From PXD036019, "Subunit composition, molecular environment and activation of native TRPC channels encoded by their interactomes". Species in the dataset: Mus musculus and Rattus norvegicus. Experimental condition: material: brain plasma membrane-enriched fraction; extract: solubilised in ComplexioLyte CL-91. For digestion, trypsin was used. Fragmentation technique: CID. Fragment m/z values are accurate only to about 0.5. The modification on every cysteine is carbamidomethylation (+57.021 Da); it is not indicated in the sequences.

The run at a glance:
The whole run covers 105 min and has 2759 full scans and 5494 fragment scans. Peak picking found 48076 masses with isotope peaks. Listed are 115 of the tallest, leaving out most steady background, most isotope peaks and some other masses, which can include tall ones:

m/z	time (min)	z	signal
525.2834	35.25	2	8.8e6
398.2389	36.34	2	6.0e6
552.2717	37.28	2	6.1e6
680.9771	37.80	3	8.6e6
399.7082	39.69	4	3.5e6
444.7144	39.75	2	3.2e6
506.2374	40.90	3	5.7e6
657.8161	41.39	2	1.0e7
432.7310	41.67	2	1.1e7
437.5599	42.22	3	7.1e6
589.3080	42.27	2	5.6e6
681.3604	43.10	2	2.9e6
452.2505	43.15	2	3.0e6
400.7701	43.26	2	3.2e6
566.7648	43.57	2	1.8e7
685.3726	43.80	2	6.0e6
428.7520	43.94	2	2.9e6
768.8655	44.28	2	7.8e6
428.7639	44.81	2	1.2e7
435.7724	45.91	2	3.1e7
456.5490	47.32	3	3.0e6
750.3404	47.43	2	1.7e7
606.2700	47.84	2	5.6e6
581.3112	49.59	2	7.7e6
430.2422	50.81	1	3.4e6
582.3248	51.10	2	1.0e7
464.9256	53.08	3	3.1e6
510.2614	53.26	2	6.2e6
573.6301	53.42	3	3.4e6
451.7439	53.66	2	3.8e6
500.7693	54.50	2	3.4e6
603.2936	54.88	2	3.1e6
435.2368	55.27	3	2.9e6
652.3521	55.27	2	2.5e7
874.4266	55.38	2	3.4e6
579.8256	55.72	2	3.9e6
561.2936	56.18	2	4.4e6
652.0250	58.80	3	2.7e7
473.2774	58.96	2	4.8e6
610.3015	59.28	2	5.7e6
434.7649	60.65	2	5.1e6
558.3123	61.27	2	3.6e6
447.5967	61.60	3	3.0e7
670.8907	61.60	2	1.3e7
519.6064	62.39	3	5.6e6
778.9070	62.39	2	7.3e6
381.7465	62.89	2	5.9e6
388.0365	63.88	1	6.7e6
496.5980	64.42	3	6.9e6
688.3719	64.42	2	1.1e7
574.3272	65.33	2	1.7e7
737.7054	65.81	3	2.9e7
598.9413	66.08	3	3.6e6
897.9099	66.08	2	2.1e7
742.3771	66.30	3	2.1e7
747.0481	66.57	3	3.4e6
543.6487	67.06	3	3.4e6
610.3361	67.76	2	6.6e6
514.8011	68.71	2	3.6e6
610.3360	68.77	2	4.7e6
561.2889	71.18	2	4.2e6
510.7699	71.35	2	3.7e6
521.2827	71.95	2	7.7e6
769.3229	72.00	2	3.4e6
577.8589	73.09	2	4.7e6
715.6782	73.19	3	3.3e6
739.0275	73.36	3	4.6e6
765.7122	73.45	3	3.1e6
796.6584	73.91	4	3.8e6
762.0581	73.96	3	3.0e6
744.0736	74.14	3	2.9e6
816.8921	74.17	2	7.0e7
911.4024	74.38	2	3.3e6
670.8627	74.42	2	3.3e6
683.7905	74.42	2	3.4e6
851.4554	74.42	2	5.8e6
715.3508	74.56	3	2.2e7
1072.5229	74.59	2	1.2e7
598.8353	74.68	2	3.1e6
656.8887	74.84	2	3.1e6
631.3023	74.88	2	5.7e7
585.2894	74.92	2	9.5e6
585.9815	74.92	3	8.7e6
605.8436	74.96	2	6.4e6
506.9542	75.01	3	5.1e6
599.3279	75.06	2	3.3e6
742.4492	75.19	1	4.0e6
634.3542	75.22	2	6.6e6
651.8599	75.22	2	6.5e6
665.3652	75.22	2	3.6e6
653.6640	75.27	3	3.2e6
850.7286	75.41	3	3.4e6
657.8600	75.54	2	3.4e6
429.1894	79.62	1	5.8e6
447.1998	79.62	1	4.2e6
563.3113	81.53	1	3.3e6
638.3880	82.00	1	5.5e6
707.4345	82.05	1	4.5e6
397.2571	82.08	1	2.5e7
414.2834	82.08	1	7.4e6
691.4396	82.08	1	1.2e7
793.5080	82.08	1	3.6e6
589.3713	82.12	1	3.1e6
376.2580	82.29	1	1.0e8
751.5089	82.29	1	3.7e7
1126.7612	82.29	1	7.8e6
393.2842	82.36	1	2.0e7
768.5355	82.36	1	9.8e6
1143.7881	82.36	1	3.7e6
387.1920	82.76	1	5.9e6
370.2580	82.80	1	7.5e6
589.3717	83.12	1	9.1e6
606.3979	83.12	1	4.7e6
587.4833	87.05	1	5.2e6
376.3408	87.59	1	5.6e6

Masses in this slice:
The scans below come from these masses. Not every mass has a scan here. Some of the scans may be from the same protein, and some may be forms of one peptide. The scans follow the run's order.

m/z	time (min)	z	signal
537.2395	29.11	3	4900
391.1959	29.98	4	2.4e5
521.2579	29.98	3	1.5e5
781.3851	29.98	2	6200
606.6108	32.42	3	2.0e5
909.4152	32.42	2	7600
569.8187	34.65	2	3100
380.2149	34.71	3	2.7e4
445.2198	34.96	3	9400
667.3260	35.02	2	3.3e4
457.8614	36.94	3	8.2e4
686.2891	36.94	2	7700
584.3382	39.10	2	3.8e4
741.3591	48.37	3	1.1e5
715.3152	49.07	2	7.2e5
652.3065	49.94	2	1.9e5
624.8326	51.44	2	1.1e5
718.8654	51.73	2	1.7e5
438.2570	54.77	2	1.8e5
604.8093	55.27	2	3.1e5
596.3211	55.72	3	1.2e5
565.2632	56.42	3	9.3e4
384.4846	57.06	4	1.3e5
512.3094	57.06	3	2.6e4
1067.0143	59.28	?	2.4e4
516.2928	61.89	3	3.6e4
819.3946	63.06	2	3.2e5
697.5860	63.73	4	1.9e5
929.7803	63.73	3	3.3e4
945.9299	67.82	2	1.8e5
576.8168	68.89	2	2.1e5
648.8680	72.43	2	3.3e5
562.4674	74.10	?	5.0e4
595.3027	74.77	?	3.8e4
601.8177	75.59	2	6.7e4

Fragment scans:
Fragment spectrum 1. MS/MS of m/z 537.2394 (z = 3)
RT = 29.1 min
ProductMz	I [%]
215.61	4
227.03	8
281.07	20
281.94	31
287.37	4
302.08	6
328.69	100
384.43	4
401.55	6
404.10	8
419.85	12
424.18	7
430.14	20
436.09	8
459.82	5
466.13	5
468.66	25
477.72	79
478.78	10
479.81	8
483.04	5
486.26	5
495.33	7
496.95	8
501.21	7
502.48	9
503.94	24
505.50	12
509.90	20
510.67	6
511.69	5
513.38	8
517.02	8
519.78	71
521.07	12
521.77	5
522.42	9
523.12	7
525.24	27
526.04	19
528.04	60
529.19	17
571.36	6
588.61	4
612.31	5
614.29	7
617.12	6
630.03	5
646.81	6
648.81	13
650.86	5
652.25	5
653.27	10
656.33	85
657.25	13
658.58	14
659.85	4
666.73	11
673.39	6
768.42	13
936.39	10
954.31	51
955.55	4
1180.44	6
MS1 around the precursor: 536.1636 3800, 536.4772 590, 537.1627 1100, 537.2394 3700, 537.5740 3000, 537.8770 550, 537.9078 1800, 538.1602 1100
Matches:
1. HEVESADGEPEPASR | 90%
Assignments: 215.61 [y_4++], 328.69 [y_6++], 430.14 [y_4], 468.66 [b_9-H2O++], 477.72 [b_9++], 495.33 [b_4], 653.27 [b_6], 656.33 [y_6], 657.25 [y_6 M+1], 768.42 [b_7], 936.39 [b_9-H2O], 954.31 [b_9], 1180.44 [b_11]

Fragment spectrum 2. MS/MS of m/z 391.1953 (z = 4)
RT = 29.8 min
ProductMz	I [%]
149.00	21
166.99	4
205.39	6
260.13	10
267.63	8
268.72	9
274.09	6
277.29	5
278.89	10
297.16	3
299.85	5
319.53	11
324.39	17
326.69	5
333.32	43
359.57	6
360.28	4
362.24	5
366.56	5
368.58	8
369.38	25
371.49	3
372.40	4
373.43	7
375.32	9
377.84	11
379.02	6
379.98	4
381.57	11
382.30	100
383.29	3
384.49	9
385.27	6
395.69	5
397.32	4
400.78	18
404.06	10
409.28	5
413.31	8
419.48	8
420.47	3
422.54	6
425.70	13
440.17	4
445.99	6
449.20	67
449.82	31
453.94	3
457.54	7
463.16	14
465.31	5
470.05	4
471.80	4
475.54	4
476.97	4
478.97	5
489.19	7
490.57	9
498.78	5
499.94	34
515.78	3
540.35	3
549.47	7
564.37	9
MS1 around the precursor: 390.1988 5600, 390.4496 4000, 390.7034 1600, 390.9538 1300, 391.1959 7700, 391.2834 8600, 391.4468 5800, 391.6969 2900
Matches:
1. AHAGQVTCVAASPHR | 90%
Assignments: 324.39 [b_7-H2O++], 333.32 [b_7++], 369.38 [y_7++], 449.20 [y_8++], 465.31 [b_5], 499.94 [y_9++], 564.37 [b_6]

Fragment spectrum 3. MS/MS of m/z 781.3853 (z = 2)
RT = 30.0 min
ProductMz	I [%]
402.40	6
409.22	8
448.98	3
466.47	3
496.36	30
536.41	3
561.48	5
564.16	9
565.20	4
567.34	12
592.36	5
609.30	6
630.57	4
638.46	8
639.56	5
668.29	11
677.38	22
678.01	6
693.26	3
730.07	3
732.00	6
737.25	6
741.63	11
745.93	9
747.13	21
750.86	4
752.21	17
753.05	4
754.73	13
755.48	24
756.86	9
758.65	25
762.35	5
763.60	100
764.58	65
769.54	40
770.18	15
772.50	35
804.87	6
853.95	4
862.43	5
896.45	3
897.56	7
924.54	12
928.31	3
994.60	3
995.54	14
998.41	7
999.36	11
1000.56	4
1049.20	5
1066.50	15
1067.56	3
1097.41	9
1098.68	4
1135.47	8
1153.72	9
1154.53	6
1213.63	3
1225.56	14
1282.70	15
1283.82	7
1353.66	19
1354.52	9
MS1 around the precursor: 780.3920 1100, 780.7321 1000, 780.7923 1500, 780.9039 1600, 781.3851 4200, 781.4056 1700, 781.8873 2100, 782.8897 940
Matches:
1. AHAGQVTCVAASPHR | 99%
Assignments: 409.22 [y_3], 496.36 [y_4], 536.41 [a_6], 567.34 [y_5], 638.46 [y_6], 677.38 [y_13++], 745.93 [y_14++], 772.50 [parent-H2O++], 897.56 [y_8], 924.54 [b_9], 995.54 [b_10], 1066.50 [b_11], 1067.56 [b_11 M+1], 1153.72 [b_12], 1154.53 [b_12 M+1], 1225.56 [y_11], 1282.70 [y_12], 1283.82 [y_12 M+1], 1353.66 [y_13], 1354.52 [y_13 M+1]

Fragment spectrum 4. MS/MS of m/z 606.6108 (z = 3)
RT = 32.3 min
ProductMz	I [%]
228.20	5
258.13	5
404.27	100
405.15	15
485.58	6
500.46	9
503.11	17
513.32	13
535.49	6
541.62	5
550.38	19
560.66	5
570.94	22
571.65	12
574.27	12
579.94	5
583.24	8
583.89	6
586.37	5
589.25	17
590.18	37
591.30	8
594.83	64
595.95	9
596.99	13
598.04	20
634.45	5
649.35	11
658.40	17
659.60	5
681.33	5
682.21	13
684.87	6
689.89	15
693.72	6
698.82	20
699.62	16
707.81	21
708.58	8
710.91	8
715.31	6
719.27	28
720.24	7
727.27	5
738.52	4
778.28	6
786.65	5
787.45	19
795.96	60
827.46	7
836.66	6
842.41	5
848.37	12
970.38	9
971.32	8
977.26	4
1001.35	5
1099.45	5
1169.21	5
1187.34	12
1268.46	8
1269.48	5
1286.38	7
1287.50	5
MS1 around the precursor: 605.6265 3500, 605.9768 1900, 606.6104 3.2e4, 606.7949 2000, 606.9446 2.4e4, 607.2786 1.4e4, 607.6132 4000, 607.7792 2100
Matches:
1. VKPTGDENEEESVPCK | 99%
Assignments: 228.20 [b_2], 404.27 [y_3], 405.15 [y_3 M+1], 485.58 [b_9++], 503.11 [y_4], 550.38 [b_10++], 590.18 [y_5], 591.30 [y_5 M+1], 598.04 [b_6], 649.35 [b_12-H2O++], 658.40 [b_12++], 698.82 [b_13-H2O++], 707.81 [b_13++], 719.27 [y_6], 720.24 [y_6 M+1], 727.27 [b_7], 795.96 [y_14++], 827.46 [b_15-H2O++], 848.37 [y_7], 970.38 [b_9], 977.26 [y_8], 1099.45 [b_10]

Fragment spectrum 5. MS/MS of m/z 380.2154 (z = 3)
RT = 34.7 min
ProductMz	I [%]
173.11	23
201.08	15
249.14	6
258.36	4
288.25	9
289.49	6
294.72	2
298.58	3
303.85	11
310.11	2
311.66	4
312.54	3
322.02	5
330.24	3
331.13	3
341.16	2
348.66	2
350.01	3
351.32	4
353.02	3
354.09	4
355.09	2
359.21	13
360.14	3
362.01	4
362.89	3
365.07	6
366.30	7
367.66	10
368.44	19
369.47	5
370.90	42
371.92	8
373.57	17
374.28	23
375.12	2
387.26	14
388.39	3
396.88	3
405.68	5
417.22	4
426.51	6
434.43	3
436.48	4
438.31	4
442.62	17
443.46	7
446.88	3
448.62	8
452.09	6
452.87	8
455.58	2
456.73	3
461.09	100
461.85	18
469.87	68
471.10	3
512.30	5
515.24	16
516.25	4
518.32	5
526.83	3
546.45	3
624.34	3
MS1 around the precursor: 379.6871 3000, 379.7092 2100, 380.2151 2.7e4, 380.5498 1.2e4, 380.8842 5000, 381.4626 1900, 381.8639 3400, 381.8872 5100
Matches:
1. SLQHSAQVLR | 95%
Assignments: 173.11 [a_2], 201.08 [b_2], 288.25 [y_2], 303.85 [b_6-H2O++], 367.66 [b_7-H2O++], 374.28 [parent-H2O+++], 387.26 [y_3], 388.39 [y_3 M+1], 469.87 [y_8++], 515.24 [y_4], 516.25 [y_4 M+1], 624.34 [b_6]

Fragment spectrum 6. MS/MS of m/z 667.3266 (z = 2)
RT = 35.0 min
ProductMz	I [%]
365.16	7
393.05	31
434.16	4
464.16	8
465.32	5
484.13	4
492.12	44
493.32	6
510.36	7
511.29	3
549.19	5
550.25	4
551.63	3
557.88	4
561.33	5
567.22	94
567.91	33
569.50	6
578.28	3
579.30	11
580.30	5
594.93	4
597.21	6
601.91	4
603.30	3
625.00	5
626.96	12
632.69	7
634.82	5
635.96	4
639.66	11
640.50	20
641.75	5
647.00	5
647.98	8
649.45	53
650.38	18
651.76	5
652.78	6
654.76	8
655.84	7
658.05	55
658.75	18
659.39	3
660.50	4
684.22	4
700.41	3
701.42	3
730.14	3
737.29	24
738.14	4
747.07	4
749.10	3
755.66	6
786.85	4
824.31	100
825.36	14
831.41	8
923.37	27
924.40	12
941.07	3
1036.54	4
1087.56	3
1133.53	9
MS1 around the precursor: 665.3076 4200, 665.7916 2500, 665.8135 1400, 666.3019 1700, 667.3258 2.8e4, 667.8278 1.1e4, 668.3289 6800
Matches:
1. EAPIVSSTDGTEK | 99%
Assignments: 434.16 [y_4], 510.36 [b_5], 511.29 [b_5 M+1], 549.19 [y_5], 567.22 [y_11++], 579.30 [b_6-H2O], 580.30 [b_6-H2O M+1], 597.21 [b_6], 658.05 [parent-H2O++], 684.22 [b_7], 737.29 [y_7], 738.14 [y_7 M+1], 824.31 [y_8], 825.36 [y_8 M+1], 923.37 [y_9], 924.40 [y_9 M+1], 1036.54 [y_10], 1133.53 [y_11]

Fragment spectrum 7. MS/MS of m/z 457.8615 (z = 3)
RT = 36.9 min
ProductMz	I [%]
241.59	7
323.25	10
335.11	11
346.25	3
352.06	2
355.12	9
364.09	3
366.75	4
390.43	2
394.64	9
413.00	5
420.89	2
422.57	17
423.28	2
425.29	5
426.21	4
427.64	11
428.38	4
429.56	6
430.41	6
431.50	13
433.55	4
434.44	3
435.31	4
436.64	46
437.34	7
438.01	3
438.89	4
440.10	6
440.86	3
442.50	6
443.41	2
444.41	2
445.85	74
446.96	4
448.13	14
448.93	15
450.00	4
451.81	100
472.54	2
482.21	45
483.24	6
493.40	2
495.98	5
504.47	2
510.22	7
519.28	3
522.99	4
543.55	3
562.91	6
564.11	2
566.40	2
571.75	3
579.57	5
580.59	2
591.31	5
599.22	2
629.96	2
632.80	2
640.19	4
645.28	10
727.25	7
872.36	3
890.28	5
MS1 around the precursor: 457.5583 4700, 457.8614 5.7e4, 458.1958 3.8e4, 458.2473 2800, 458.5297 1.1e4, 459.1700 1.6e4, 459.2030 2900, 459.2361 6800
Matches:
1. ATHADSGSYFCR | 99%
Assignments: 323.25 [y_4++], 335.11 [y_2], 355.12 [b_8-H2O++], 436.64 [b_9-H2O++], 445.85 [b_9++], 451.81 [parent-H2O+++], 482.21 [y_3], 483.24 [y_3 M+1], 640.19 [b_7], 645.28 [y_4], 727.25 [b_8], 890.28 [b_9]

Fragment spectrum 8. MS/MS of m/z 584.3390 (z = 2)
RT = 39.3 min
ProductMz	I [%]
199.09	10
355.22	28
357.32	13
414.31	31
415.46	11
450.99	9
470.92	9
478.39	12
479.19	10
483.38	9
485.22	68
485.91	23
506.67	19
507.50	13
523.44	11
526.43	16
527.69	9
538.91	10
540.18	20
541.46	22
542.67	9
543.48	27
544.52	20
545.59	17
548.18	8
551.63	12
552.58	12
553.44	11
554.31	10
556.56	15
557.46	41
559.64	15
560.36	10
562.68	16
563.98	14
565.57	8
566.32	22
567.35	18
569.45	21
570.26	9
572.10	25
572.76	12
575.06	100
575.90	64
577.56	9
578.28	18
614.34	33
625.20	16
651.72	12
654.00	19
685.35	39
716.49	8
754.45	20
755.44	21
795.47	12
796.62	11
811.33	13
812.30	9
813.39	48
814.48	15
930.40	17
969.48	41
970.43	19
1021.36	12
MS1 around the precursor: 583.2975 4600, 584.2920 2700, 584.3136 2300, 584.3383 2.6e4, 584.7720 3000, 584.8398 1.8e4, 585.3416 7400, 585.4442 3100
Matches:
1. VVK[Formyl]QAAEGPLK | 90%
Assignments: 199.09 [b_2], 355.22 [b_3], 357.32 [y_3], 414.31 [y_4], 415.46 [y_4 M+1], 483.38 [b_4], 485.22 [y_9++], 575.06 [parent-H2O++], 614.34 [y_6], 685.35 [y_7], 754.45 [b_7], 795.47 [y_8-H2O], 811.33 [b_8], 813.39 [y_8], 814.48 [y_8 M+1], 969.48 [y_9], 970.43 [y_9 M+1]

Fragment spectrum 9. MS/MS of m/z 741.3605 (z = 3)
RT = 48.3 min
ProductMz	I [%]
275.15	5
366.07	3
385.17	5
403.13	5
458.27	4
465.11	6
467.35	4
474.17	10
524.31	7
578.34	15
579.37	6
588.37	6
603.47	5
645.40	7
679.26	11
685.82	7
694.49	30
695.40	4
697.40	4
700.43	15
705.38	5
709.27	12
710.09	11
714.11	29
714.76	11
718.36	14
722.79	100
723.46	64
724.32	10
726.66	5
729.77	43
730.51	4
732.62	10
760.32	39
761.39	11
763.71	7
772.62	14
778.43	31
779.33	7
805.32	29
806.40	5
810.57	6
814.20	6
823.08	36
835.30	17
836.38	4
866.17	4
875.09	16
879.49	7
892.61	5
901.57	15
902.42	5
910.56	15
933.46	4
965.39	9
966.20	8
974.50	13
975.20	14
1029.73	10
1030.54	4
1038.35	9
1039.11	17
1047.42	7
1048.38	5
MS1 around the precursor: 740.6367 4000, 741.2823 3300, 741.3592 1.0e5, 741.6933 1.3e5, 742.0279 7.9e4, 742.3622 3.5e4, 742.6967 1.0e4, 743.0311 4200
Matches:
1. DHIVLTVGPDQNQSDEAQQK | 99%
Assignments: 275.15 [y_2], 366.07 [b_3], 385.17 [y_3-H2O], 465.11 [b_4], 474.17 [y_4], 578.34 [b_5], 579.37 [b_5 M+1], 645.40 [b_12++], 679.26 [b_6], 694.49 [y_12++], 709.27 [b_13++], 718.36 [y_6], 722.79 [y_13++], 760.32 [b_7-H2O], 761.39 [b_7-H2O M+1], 772.62 [y_14++], 778.43 [b_7], 779.33 [b_7 M+1], 805.32 [y_7], 806.40 [y_7 M+1], 810.57 [b_15++], 823.08 [y_15++], 835.30 [b_8], 836.38 [b_8 M+1], 875.09 [b_16++], 879.49 [y_16++], 901.57 [b_17-H2O++], 910.56 [b_17++], 933.46 [y_8], 965.39 [b_18-H2O++], 974.50 [b_18++], 1038.35 [b_19++]

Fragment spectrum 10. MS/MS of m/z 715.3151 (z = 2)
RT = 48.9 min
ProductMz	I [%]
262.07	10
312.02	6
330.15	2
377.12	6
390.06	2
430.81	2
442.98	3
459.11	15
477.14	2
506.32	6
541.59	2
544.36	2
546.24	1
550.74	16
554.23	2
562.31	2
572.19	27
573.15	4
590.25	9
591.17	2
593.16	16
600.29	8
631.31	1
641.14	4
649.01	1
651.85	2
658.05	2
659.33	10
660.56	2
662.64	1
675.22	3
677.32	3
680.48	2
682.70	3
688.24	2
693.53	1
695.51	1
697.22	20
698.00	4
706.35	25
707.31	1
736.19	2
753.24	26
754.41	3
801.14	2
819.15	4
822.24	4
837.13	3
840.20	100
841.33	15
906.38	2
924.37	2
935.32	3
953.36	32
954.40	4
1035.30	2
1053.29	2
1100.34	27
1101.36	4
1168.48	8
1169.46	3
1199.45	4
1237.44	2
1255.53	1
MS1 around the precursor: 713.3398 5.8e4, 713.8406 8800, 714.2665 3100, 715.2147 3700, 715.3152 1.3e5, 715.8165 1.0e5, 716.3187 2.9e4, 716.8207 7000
Matches:
1. ETVFLSCSEDSR | 99%
Assignments: 262.07 [y_2], 312.02 [b_3-H2O], 330.15 [b_3], 377.12 [y_3], 459.11 [b_4-H2O], 477.14 [b_4], 550.74 [y_9++], 562.31 [a_5], 572.19 [b_5-H2O], 573.15 [b_5-H2O M+1], 590.25 [b_5], 591.17 [b_5 M+1], 593.16 [y_5], 600.29 [y_10++], 659.33 [b_6-H2O], 677.32 [b_6], 706.35 [parent-H2O++], 736.19 [y_6-NH3], 753.24 [y_6], 754.41 [y_6 M+1], 822.24 [y_7-H2O], 840.20 [y_7], 841.33 [y_7 M+1], 906.38 [b_8-H2O], 924.37 [b_8], 935.32 [y_8-H2O], 953.36 [y_8], 954.40 [y_8 M+1], 1053.29 [b_9], 1100.34 [y_9], 1101.36 [y_9 M+1], 1168.48 [b_10], 1169.46 [b_10 M+1], 1199.45 [y_10], 1237.44 [b_11-H2O]

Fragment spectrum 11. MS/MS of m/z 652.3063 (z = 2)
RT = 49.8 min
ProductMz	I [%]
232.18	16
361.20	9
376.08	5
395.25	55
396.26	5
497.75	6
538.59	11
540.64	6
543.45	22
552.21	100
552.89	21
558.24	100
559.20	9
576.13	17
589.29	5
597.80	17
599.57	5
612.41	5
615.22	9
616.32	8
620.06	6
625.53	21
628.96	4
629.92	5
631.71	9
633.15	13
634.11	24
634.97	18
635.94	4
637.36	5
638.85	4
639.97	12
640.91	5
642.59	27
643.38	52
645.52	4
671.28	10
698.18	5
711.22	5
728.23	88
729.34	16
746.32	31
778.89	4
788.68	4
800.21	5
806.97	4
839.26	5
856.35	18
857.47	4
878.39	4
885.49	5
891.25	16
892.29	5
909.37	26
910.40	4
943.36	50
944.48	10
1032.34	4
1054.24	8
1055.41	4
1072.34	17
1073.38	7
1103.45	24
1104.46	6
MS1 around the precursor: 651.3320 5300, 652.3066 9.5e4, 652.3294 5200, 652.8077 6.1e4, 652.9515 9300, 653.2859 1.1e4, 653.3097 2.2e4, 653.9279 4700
Matches:
1. SLCSQGLYYGR | 99%
Assignments: 232.18 [y_2], 361.20 [b_3], 395.25 [y_3], 396.26 [y_3 M+1], 552.21 [y_9++], 558.24 [y_4], 576.13 [b_5], 615.22 [b_6-H2O], 633.15 [b_6], 643.38 [parent-H2O++], 671.28 [y_5], 711.22 [y_6-NH3], 728.23 [y_6], 729.34 [y_6 M+1], 746.32 [b_7], 839.26 [y_7-NH3], 856.35 [y_7], 857.47 [y_7 M+1], 891.25 [b_8-H2O], 909.37 [b_8], 910.40 [b_8 M+1], 943.36 [y_8], 944.48 [y_8 M+1], 1072.34 [b_9], 1073.38 [b_9 M+1], 1103.45 [y_9], 1104.46 [y_9 M+1]

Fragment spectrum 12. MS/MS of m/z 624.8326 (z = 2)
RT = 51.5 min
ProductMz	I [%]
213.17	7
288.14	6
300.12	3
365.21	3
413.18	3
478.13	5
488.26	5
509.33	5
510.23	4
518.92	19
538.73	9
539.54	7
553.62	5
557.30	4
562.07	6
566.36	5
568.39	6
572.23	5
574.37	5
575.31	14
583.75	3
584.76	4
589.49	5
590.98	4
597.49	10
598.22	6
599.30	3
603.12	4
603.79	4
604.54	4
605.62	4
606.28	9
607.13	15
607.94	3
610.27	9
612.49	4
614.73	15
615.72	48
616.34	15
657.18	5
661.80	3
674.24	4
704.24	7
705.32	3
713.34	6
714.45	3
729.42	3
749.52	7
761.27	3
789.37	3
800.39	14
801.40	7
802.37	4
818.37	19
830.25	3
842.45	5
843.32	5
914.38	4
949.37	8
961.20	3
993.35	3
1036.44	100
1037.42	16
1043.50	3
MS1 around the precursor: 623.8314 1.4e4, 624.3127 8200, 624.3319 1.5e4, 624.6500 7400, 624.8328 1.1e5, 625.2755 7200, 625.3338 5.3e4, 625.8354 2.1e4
Matches:
1. IVSMNESTVLR | 99%
Assignments: 213.17 [b_2], 288.14 [y_2], 300.12 [b_3], 413.18 [b_4-H2O], 488.26 [y_4], 518.92 [y_9++], 557.30 [y_5-H2O], 575.31 [y_5], 615.72 [parent-H2O++], 657.18 [b_6-NH3], 674.24 [b_6], 761.27 [b_7], 800.39 [y_7-H2O], 818.37 [y_7], 949.37 [y_8], 1036.44 [y_9], 1037.42 [y_9 M+1]

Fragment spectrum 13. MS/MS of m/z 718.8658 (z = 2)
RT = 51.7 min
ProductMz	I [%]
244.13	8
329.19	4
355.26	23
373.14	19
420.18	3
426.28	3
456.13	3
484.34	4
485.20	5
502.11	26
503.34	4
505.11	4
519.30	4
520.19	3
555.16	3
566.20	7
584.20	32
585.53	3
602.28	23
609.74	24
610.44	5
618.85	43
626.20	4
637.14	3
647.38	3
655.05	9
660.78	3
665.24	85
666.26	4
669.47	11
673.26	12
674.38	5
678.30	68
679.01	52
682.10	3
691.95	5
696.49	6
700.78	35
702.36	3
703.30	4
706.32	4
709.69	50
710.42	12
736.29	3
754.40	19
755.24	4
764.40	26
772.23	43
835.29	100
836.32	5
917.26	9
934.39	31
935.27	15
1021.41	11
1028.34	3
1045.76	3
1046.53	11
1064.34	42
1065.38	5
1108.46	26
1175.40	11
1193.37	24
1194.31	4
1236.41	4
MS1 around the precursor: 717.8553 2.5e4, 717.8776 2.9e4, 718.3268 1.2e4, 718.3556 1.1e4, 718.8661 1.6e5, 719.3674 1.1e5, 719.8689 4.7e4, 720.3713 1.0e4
Matches:
1. SLQSSVAVYEEPK | 99%
Assignments: 244.13 [y_2], 329.19 [b_3], 373.14 [y_3], 502.11 [y_4], 584.20 [b_6-H2O], 602.28 [b_6], 609.74 [y_11-H2O++], 618.85 [y_11++], 665.24 [y_5], 666.26 [y_5 M+1], 673.26 [b_7], 674.38 [b_7 M+1], 709.69 [parent-H2O++], 754.40 [b_8-H2O], 764.40 [y_6], 772.23 [b_8], 835.29 [y_7], 836.32 [y_7 M+1], 934.39 [y_8], 935.27 [y_8 M+1], 1021.41 [y_9], 1046.53 [b_10-H2O], 1064.34 [b_10], 1065.38 [b_10 M+1], 1108.46 [y_10], 1175.40 [b_11-H2O], 1193.37 [b_11], 1194.31 [b_11 M+1]

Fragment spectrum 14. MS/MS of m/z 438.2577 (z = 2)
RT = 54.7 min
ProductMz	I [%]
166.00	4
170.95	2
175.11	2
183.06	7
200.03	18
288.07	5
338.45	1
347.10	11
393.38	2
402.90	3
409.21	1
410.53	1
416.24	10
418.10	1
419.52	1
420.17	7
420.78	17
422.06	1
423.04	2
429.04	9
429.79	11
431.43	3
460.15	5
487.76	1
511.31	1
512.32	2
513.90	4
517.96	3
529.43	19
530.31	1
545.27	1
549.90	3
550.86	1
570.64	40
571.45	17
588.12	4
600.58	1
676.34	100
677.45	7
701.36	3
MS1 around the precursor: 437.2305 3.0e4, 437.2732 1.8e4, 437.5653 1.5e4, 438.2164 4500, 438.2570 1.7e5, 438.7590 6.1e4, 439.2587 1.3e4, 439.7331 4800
Matches:
1. AQFLQLR | 99%
Assignments: 183.06 [b_2-NH3], 200.03 [b_2], 288.07 [y_2], 347.10 [b_3], 402.90 [y_6++], 416.24 [y_3], 429.04 [parent-H2O++], 460.15 [b_4], 529.43 [y_4], 530.31 [y_4 M+1], 588.12 [b_5], 676.34 [y_5], 677.45 [y_5 M+1], 701.36 [b_6]

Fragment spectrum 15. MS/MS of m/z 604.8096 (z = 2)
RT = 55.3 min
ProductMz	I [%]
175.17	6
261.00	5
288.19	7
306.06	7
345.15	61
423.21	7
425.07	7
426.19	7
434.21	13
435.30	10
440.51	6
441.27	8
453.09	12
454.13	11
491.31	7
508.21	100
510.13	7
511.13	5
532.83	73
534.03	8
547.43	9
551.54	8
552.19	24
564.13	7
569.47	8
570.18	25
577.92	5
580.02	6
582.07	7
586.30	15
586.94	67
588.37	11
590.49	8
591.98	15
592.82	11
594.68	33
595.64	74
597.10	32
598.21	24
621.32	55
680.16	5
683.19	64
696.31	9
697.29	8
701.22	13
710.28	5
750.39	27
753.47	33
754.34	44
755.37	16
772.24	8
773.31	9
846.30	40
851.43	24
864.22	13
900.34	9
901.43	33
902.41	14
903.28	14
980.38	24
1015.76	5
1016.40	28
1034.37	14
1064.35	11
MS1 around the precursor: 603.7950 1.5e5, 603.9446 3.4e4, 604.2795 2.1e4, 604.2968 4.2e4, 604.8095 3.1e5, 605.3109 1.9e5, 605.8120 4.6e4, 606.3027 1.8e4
Matches:
1. EVETEIYGLR | 99%
Assignments: 175.17 [y_1], 288.19 [y_2], 345.15 [y_3], 426.19 [y_7++], 441.27 [b_4-H2O], 508.21 [y_4], 570.18 [b_5-H2O], 595.64 [parent-H2O++], 621.32 [y_5], 683.19 [b_6-H2O], 701.22 [b_6], 750.39 [y_6], 846.30 [b_7-H2O], 851.43 [y_7], 864.22 [b_7], 903.28 [b_8-H2O], 980.38 [y_8], 1016.40 [b_9-H2O], 1034.37 [b_9]

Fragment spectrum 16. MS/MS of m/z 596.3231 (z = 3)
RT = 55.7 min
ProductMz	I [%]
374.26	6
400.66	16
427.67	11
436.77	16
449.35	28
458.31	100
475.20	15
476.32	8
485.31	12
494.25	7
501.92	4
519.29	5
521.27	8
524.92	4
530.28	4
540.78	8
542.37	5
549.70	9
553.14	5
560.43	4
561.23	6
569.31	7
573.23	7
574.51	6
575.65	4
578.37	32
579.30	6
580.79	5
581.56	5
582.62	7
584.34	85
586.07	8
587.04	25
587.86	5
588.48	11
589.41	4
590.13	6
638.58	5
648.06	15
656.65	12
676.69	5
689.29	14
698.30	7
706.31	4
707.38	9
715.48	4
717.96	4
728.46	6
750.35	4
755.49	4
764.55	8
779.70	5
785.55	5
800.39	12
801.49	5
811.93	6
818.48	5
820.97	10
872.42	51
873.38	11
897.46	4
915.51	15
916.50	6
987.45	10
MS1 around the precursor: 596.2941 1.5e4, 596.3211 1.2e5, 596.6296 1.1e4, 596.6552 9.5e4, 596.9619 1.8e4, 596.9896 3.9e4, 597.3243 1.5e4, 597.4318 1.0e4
Matches:
1. LRLESEGSPETLTNLK | 99%
Assignments: 374.26 [y_3], 427.67 [b_8-H2O++], 436.77 [b_8++], 449.35 [y_8-H2O++], 458.31 [y_8++], 475.20 [y_4], 485.31 [b_9++], 494.25 [b_4-H2O], 501.92 [y_9++], 521.27 [y_10-H2O++], 530.28 [y_10++], 549.70 [b_10++], 588.48 [y_5], 589.41 [y_5 M+1], 648.06 [b_12-H2O++], 656.65 [b_12++], 689.29 [y_6], 707.38 [b_13++], 728.46 [b_6], 764.55 [b_14++], 800.39 [y_7-H2O], 818.48 [y_7], 820.97 [b_15++], 872.42 [b_8], 873.38 [b_8 M+1], 915.51 [y_8], 916.50 [y_8 M+1]

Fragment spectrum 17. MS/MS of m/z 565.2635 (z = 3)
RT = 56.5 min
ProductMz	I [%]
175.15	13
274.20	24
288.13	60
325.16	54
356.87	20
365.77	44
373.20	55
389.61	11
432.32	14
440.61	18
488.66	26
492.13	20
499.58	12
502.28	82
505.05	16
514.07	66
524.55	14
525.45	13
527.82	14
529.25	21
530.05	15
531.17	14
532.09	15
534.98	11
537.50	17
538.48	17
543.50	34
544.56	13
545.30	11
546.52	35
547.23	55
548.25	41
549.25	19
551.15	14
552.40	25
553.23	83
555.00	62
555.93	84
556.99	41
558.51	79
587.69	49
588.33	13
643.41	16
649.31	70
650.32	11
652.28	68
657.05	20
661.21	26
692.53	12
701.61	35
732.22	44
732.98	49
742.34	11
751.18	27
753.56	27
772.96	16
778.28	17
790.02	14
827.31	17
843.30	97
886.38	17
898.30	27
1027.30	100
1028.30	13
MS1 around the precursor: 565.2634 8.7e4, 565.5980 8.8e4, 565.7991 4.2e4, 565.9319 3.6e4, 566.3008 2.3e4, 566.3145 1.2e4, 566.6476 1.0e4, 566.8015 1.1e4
Matches:
1. EGADFHTSAEFEVVR | 99%
Assignments: 175.15 [y_1], 274.20 [y_2], 325.16 [y_5++], 373.20 [y_3 or b_4], 502.28 [y_4], 587.69 [y_10++], 649.31 [y_5], 650.32 [y_5 M+1], 657.05 [b_6], 661.21 [b_12++ or y_11++], 778.28 [y_6], 827.31 [b_8-H2O], 898.30 [b_9-H2O]

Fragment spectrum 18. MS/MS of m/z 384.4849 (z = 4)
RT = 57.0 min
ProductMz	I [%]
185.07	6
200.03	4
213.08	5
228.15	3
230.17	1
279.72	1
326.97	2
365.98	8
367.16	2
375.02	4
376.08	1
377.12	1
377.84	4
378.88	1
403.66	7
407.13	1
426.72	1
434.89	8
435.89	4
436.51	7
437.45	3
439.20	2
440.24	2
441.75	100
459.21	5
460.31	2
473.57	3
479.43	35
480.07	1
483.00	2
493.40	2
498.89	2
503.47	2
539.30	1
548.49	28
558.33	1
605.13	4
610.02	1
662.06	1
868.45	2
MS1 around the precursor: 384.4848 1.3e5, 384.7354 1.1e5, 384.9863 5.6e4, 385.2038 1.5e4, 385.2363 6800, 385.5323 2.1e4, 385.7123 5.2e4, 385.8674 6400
Matches:
1. VLNIVKPNVVHFR | 99%
Assignments: 185.07 [a_2], 213.08 [b_2], 326.97 [b_3], 365.98 [y_9+++], 403.66 [y_10+++], 434.89 [y_7++], 441.75 [y_11+++], 459.21 [y_3], 460.31 [y_3 M+1], 479.43 [y_12+++], 548.49 [y_9++], 605.13 [y_10++]

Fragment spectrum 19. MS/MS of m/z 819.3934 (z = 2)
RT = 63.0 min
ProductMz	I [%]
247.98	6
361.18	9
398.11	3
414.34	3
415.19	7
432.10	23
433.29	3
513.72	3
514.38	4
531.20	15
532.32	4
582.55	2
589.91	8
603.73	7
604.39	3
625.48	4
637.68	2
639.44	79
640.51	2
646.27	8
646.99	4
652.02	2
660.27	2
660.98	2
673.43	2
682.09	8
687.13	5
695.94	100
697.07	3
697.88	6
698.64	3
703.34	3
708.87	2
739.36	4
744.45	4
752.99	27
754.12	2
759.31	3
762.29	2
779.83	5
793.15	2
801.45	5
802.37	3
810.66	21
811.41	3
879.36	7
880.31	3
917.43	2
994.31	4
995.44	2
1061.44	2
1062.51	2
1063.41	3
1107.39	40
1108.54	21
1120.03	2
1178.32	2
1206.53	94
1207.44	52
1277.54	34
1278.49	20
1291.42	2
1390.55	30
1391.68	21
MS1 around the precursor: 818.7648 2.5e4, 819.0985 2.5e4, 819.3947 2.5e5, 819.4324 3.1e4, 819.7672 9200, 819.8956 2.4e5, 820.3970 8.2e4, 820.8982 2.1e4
Matches:
1. AAFSCDKVDIVAIND | 99%
Assignments: 247.98 [y_2], 361.18 [y_3], 415.19 [y_4-NH3], 432.10 [y_4], 433.29 [y_4 M+1], 531.20 [y_5], 532.32 [y_5 M+1], 603.73 [b_11++], 639.44 [b_12++], 695.94 [b_13++], 752.99 [b_14++], 759.31 [y_7], 762.29 [b_7-H2O], 810.66 [parent-H2O++], 879.36 [b_8], 880.31 [b_8 M+1], 994.31 [b_9], 995.44 [b_9 M+1], 1107.39 [b_10], 1108.54 [b_10 M+1], 1206.53 [b_11], 1207.44 [b_11 M+1], 1277.54 [b_12], 1278.49 [b_12 M+1], 1390.55 [b_13], 1391.68 [b_13 M+1]

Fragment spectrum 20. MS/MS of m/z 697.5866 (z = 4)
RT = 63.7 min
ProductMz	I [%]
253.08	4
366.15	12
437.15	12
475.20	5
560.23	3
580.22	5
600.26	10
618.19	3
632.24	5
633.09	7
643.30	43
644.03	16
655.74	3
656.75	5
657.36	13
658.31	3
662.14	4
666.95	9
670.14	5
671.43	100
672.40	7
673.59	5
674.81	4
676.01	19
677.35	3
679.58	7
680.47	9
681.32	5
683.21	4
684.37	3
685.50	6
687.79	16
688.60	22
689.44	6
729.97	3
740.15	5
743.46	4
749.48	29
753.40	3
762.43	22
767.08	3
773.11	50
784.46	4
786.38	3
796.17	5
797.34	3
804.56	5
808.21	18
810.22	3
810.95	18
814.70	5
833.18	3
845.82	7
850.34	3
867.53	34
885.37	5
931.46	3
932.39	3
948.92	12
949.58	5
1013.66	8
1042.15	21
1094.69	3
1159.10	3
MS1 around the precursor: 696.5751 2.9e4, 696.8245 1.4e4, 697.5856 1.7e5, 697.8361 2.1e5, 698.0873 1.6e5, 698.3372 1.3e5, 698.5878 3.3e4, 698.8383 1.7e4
Matches:
1. KDVEAGGSQSQTPGSTASSEPVSPVQEK | 90%
Assignments: 437.15 [b_9++], 600.26 [y_5 or b_6], 643.30 [b_13++], 657.36 [b_7], 658.31 [b_7 M+1], 671.43 [b_14++], 786.38 [y_7], 1042.15 [b_22-H2O++]

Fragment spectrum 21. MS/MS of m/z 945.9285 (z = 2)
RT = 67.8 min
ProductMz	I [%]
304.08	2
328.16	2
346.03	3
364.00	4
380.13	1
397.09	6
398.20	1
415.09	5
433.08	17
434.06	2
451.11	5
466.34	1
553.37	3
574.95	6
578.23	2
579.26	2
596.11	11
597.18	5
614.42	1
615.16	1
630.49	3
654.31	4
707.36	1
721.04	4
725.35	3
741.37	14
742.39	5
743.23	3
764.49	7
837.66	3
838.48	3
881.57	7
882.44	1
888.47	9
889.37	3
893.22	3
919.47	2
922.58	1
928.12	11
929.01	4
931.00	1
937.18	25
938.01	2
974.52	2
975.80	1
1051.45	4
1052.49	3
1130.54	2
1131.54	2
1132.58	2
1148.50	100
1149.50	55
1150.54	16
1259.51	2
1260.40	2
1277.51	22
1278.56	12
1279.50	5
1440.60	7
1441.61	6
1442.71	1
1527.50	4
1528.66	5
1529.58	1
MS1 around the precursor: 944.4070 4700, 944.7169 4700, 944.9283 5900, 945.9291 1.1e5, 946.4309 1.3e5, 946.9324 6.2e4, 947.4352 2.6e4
Matches:
1. [Acetyl]-SSFSYEPYFSTSYKR | 99%
Assignments: 346.03 [b_3-H2O], 364.00 [b_3], 433.08 [b_4-H2O], 451.11 [b_4], 553.37 [y_4], 574.95 [y_9++], 596.11 [b_5-H2O], 654.31 [y_5], 725.35 [b_6-H2O], 741.37 [y_6], 742.39 [y_6 M+1], 743.23 [b_6], 764.49 [y_12++], 881.57 [y_14++], 888.47 [y_7], 889.37 [y_7 M+1], 937.18 [parent-H2O++], 1051.45 [y_8], 1130.54 [y_9-H2O], 1148.50 [y_9], 1149.50 [y_9 M+1], 1259.51 [y_10-H2O], 1277.51 [y_10], 1278.56 [y_10 M+1], 1440.60 [y_11], 1441.61 [y_11 M+1], 1527.50 [y_12], 1528.66 [y_12 M+1]

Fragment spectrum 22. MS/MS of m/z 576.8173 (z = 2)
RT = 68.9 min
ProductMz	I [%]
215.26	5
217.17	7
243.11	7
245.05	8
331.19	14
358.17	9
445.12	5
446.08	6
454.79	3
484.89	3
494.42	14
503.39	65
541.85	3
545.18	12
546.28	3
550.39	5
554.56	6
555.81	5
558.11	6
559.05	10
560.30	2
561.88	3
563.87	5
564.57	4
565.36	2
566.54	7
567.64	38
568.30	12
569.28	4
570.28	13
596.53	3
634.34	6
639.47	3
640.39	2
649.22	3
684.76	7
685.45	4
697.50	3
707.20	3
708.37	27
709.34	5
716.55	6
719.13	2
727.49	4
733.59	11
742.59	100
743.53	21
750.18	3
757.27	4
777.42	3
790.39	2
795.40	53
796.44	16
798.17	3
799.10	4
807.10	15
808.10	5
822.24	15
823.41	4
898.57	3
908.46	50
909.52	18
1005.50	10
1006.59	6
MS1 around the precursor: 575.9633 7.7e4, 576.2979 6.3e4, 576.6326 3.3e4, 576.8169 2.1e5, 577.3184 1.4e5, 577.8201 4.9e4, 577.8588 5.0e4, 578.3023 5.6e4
Matches:
1. FPLSYVDALK | 99%
Assignments: 217.17 [a_2], 243.11 [y_2-NH3], 245.05 [b_2], 331.19 [y_3], 358.17 [b_3], 445.12 [b_4], 494.42 [y_9-H2O++], 503.39 [y_9++], 545.18 [y_5], 546.28 [y_5 M+1], 567.64 [parent-H2O++], 708.37 [y_6], 709.34 [y_6 M+1], 777.42 [y_7-H2O], 795.40 [y_7], 796.44 [y_7 M+1], 822.24 [b_7], 823.41 [b_7 M+1], 908.46 [y_8], 909.52 [y_8 M+1], 1005.50 [y_9]

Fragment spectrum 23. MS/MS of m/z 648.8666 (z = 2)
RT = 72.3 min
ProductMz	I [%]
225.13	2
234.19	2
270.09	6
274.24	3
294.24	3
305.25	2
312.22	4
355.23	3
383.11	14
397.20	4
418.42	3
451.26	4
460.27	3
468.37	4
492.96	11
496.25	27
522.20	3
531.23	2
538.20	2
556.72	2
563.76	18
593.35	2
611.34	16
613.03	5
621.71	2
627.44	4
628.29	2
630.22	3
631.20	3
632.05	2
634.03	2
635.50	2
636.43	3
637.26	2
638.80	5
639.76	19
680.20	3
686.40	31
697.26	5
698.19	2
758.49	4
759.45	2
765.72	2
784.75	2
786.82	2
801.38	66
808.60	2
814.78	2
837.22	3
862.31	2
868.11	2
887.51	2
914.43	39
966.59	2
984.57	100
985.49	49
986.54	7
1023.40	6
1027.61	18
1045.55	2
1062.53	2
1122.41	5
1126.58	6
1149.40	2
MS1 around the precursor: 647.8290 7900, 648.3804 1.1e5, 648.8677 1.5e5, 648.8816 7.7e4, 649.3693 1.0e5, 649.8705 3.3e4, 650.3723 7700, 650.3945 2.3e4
Matches:
1. AVVILDPEWVR | 99%
Assignments: 270.09 [b_3], 274.24 [y_2], 355.23 [a_4], 383.11 [b_4], 460.27 [y_3], 468.37 [a_5], 496.25 [b_5], 563.76 [y_9++], 593.35 [b_6-H2O], 611.34 [b_6], 639.76 [parent-H2O++], 686.40 [y_5], 801.38 [y_6], 914.43 [y_7], 1023.40 [b_9], 1027.61 [y_8], 1122.41 [b_10], 1126.58 [y_9]

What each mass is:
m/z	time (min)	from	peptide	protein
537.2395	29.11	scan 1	HEVESADGEPEPASR	Ntsr2
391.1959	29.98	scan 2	AHAGQVTCVAASPHR	Wdr77
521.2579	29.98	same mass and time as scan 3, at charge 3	AHAGQVTCVAASPHR	Wdr77
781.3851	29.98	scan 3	AHAGQVTCVAASPHR	Wdr77
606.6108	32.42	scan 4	VKPTGDENEEESVPCK	Riox2
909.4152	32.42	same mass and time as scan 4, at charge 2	VKPTGDENEEESVPCK	Riox2
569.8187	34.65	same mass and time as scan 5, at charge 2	SLQHSAQVLR	Ntsr2
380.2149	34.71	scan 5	SLQHSAQVLR	Ntsr2
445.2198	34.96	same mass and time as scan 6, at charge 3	EAPIVSSTDGTEK	Slc25a33
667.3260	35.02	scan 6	EAPIVSSTDGTEK	Slc25a33
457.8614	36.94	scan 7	ATHADSGSYFCR	Fcgr3a
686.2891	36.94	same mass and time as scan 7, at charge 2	ATHADSGSYFCR	Fcgr3a
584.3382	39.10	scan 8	VVK[Formyl]QAAEGPLK	Gapdh
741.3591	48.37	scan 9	DHIVLTVGPDQNQSDEAQQK	Riox2
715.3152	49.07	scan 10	ETVFLSCSEDSR	Wdr77
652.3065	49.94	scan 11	SLCSQGLYYGR	Riox2
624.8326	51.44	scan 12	IVSMNESTVLR	Tamm41
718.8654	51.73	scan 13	SLQSSVAVYEEPK	Fcgr3a
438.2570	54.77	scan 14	AQFLQLR	Riox2
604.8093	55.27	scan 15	EVETEIYGLR	Riox2
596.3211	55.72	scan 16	LRLESEGSPETLTNLK	Hacd3
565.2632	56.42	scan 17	EGADFHTSAEFEVVR	Actr1b
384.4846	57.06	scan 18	VLNIVKPNVVHFR	Tamm41
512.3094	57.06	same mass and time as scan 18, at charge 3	VLNIVKPNVVHFR	Tamm41
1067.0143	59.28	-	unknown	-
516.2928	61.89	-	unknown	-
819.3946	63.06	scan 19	AAFSCDKVDIVAIND	Gapdh
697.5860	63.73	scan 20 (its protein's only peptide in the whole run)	KDVEAGGSQSQTPGSTASSEPVSPVQEK	Arhgap32 (rests on one peptide)
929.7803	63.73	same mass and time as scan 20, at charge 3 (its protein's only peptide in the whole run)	KDVEAGGSQSQTPGSTASSEPVSPVQEK	Arhgap32 (rests on one peptide)
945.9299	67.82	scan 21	[Acetyl]-SSFSYEPYFSTSYKR	Nefl
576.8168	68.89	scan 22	FPLSYVDALK	Riox2
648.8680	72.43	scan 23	AVVILDPEWVR	a variant or close relative of Fcgr3a
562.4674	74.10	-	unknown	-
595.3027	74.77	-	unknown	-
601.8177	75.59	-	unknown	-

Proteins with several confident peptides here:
- Scans 1 and 5: 2 peptides of Neurotensin receptor type 2 (Ntsr2, Q63384). These scans cover residues 178-192 and 291-300 of its 416 residues.
- Scans 2, 3 and 10: 2 peptides of Methylosome protein WDR77 (Wdr77, Q4QR85). These scans cover residues 165-191 of its 342 residues.
- Scans 4, 9, 11, 14, 15 and 22: 6 peptides of Ribosomal oxygenase 2 (Riox2, Q8CFC1). These scans cover residues 5-20, 88-98, 119-125, 370-389 and 409-428 of its 465 residues.
- Scans 7, 13 and 23: 3 peptides of Low affinity immunoglobulin gamma Fc region receptor III-A (Fcgr3a, Q6XPU4) or of its close relatives.
- Scans 8 and 19: 2 peptides of Glyceraldehyde-3-phosphate dehydrogenase (Gapdh, P04797). These scans cover residues 19-33 and 259-269 of its 333 residues.
- Scans 12 and 18: 2 peptides of Phosphatidate cytidylyltransferase, mitochondrial (Tamm41, D3ZKT0). These scans cover residues 140-150 and 201-213 of its 337 residues.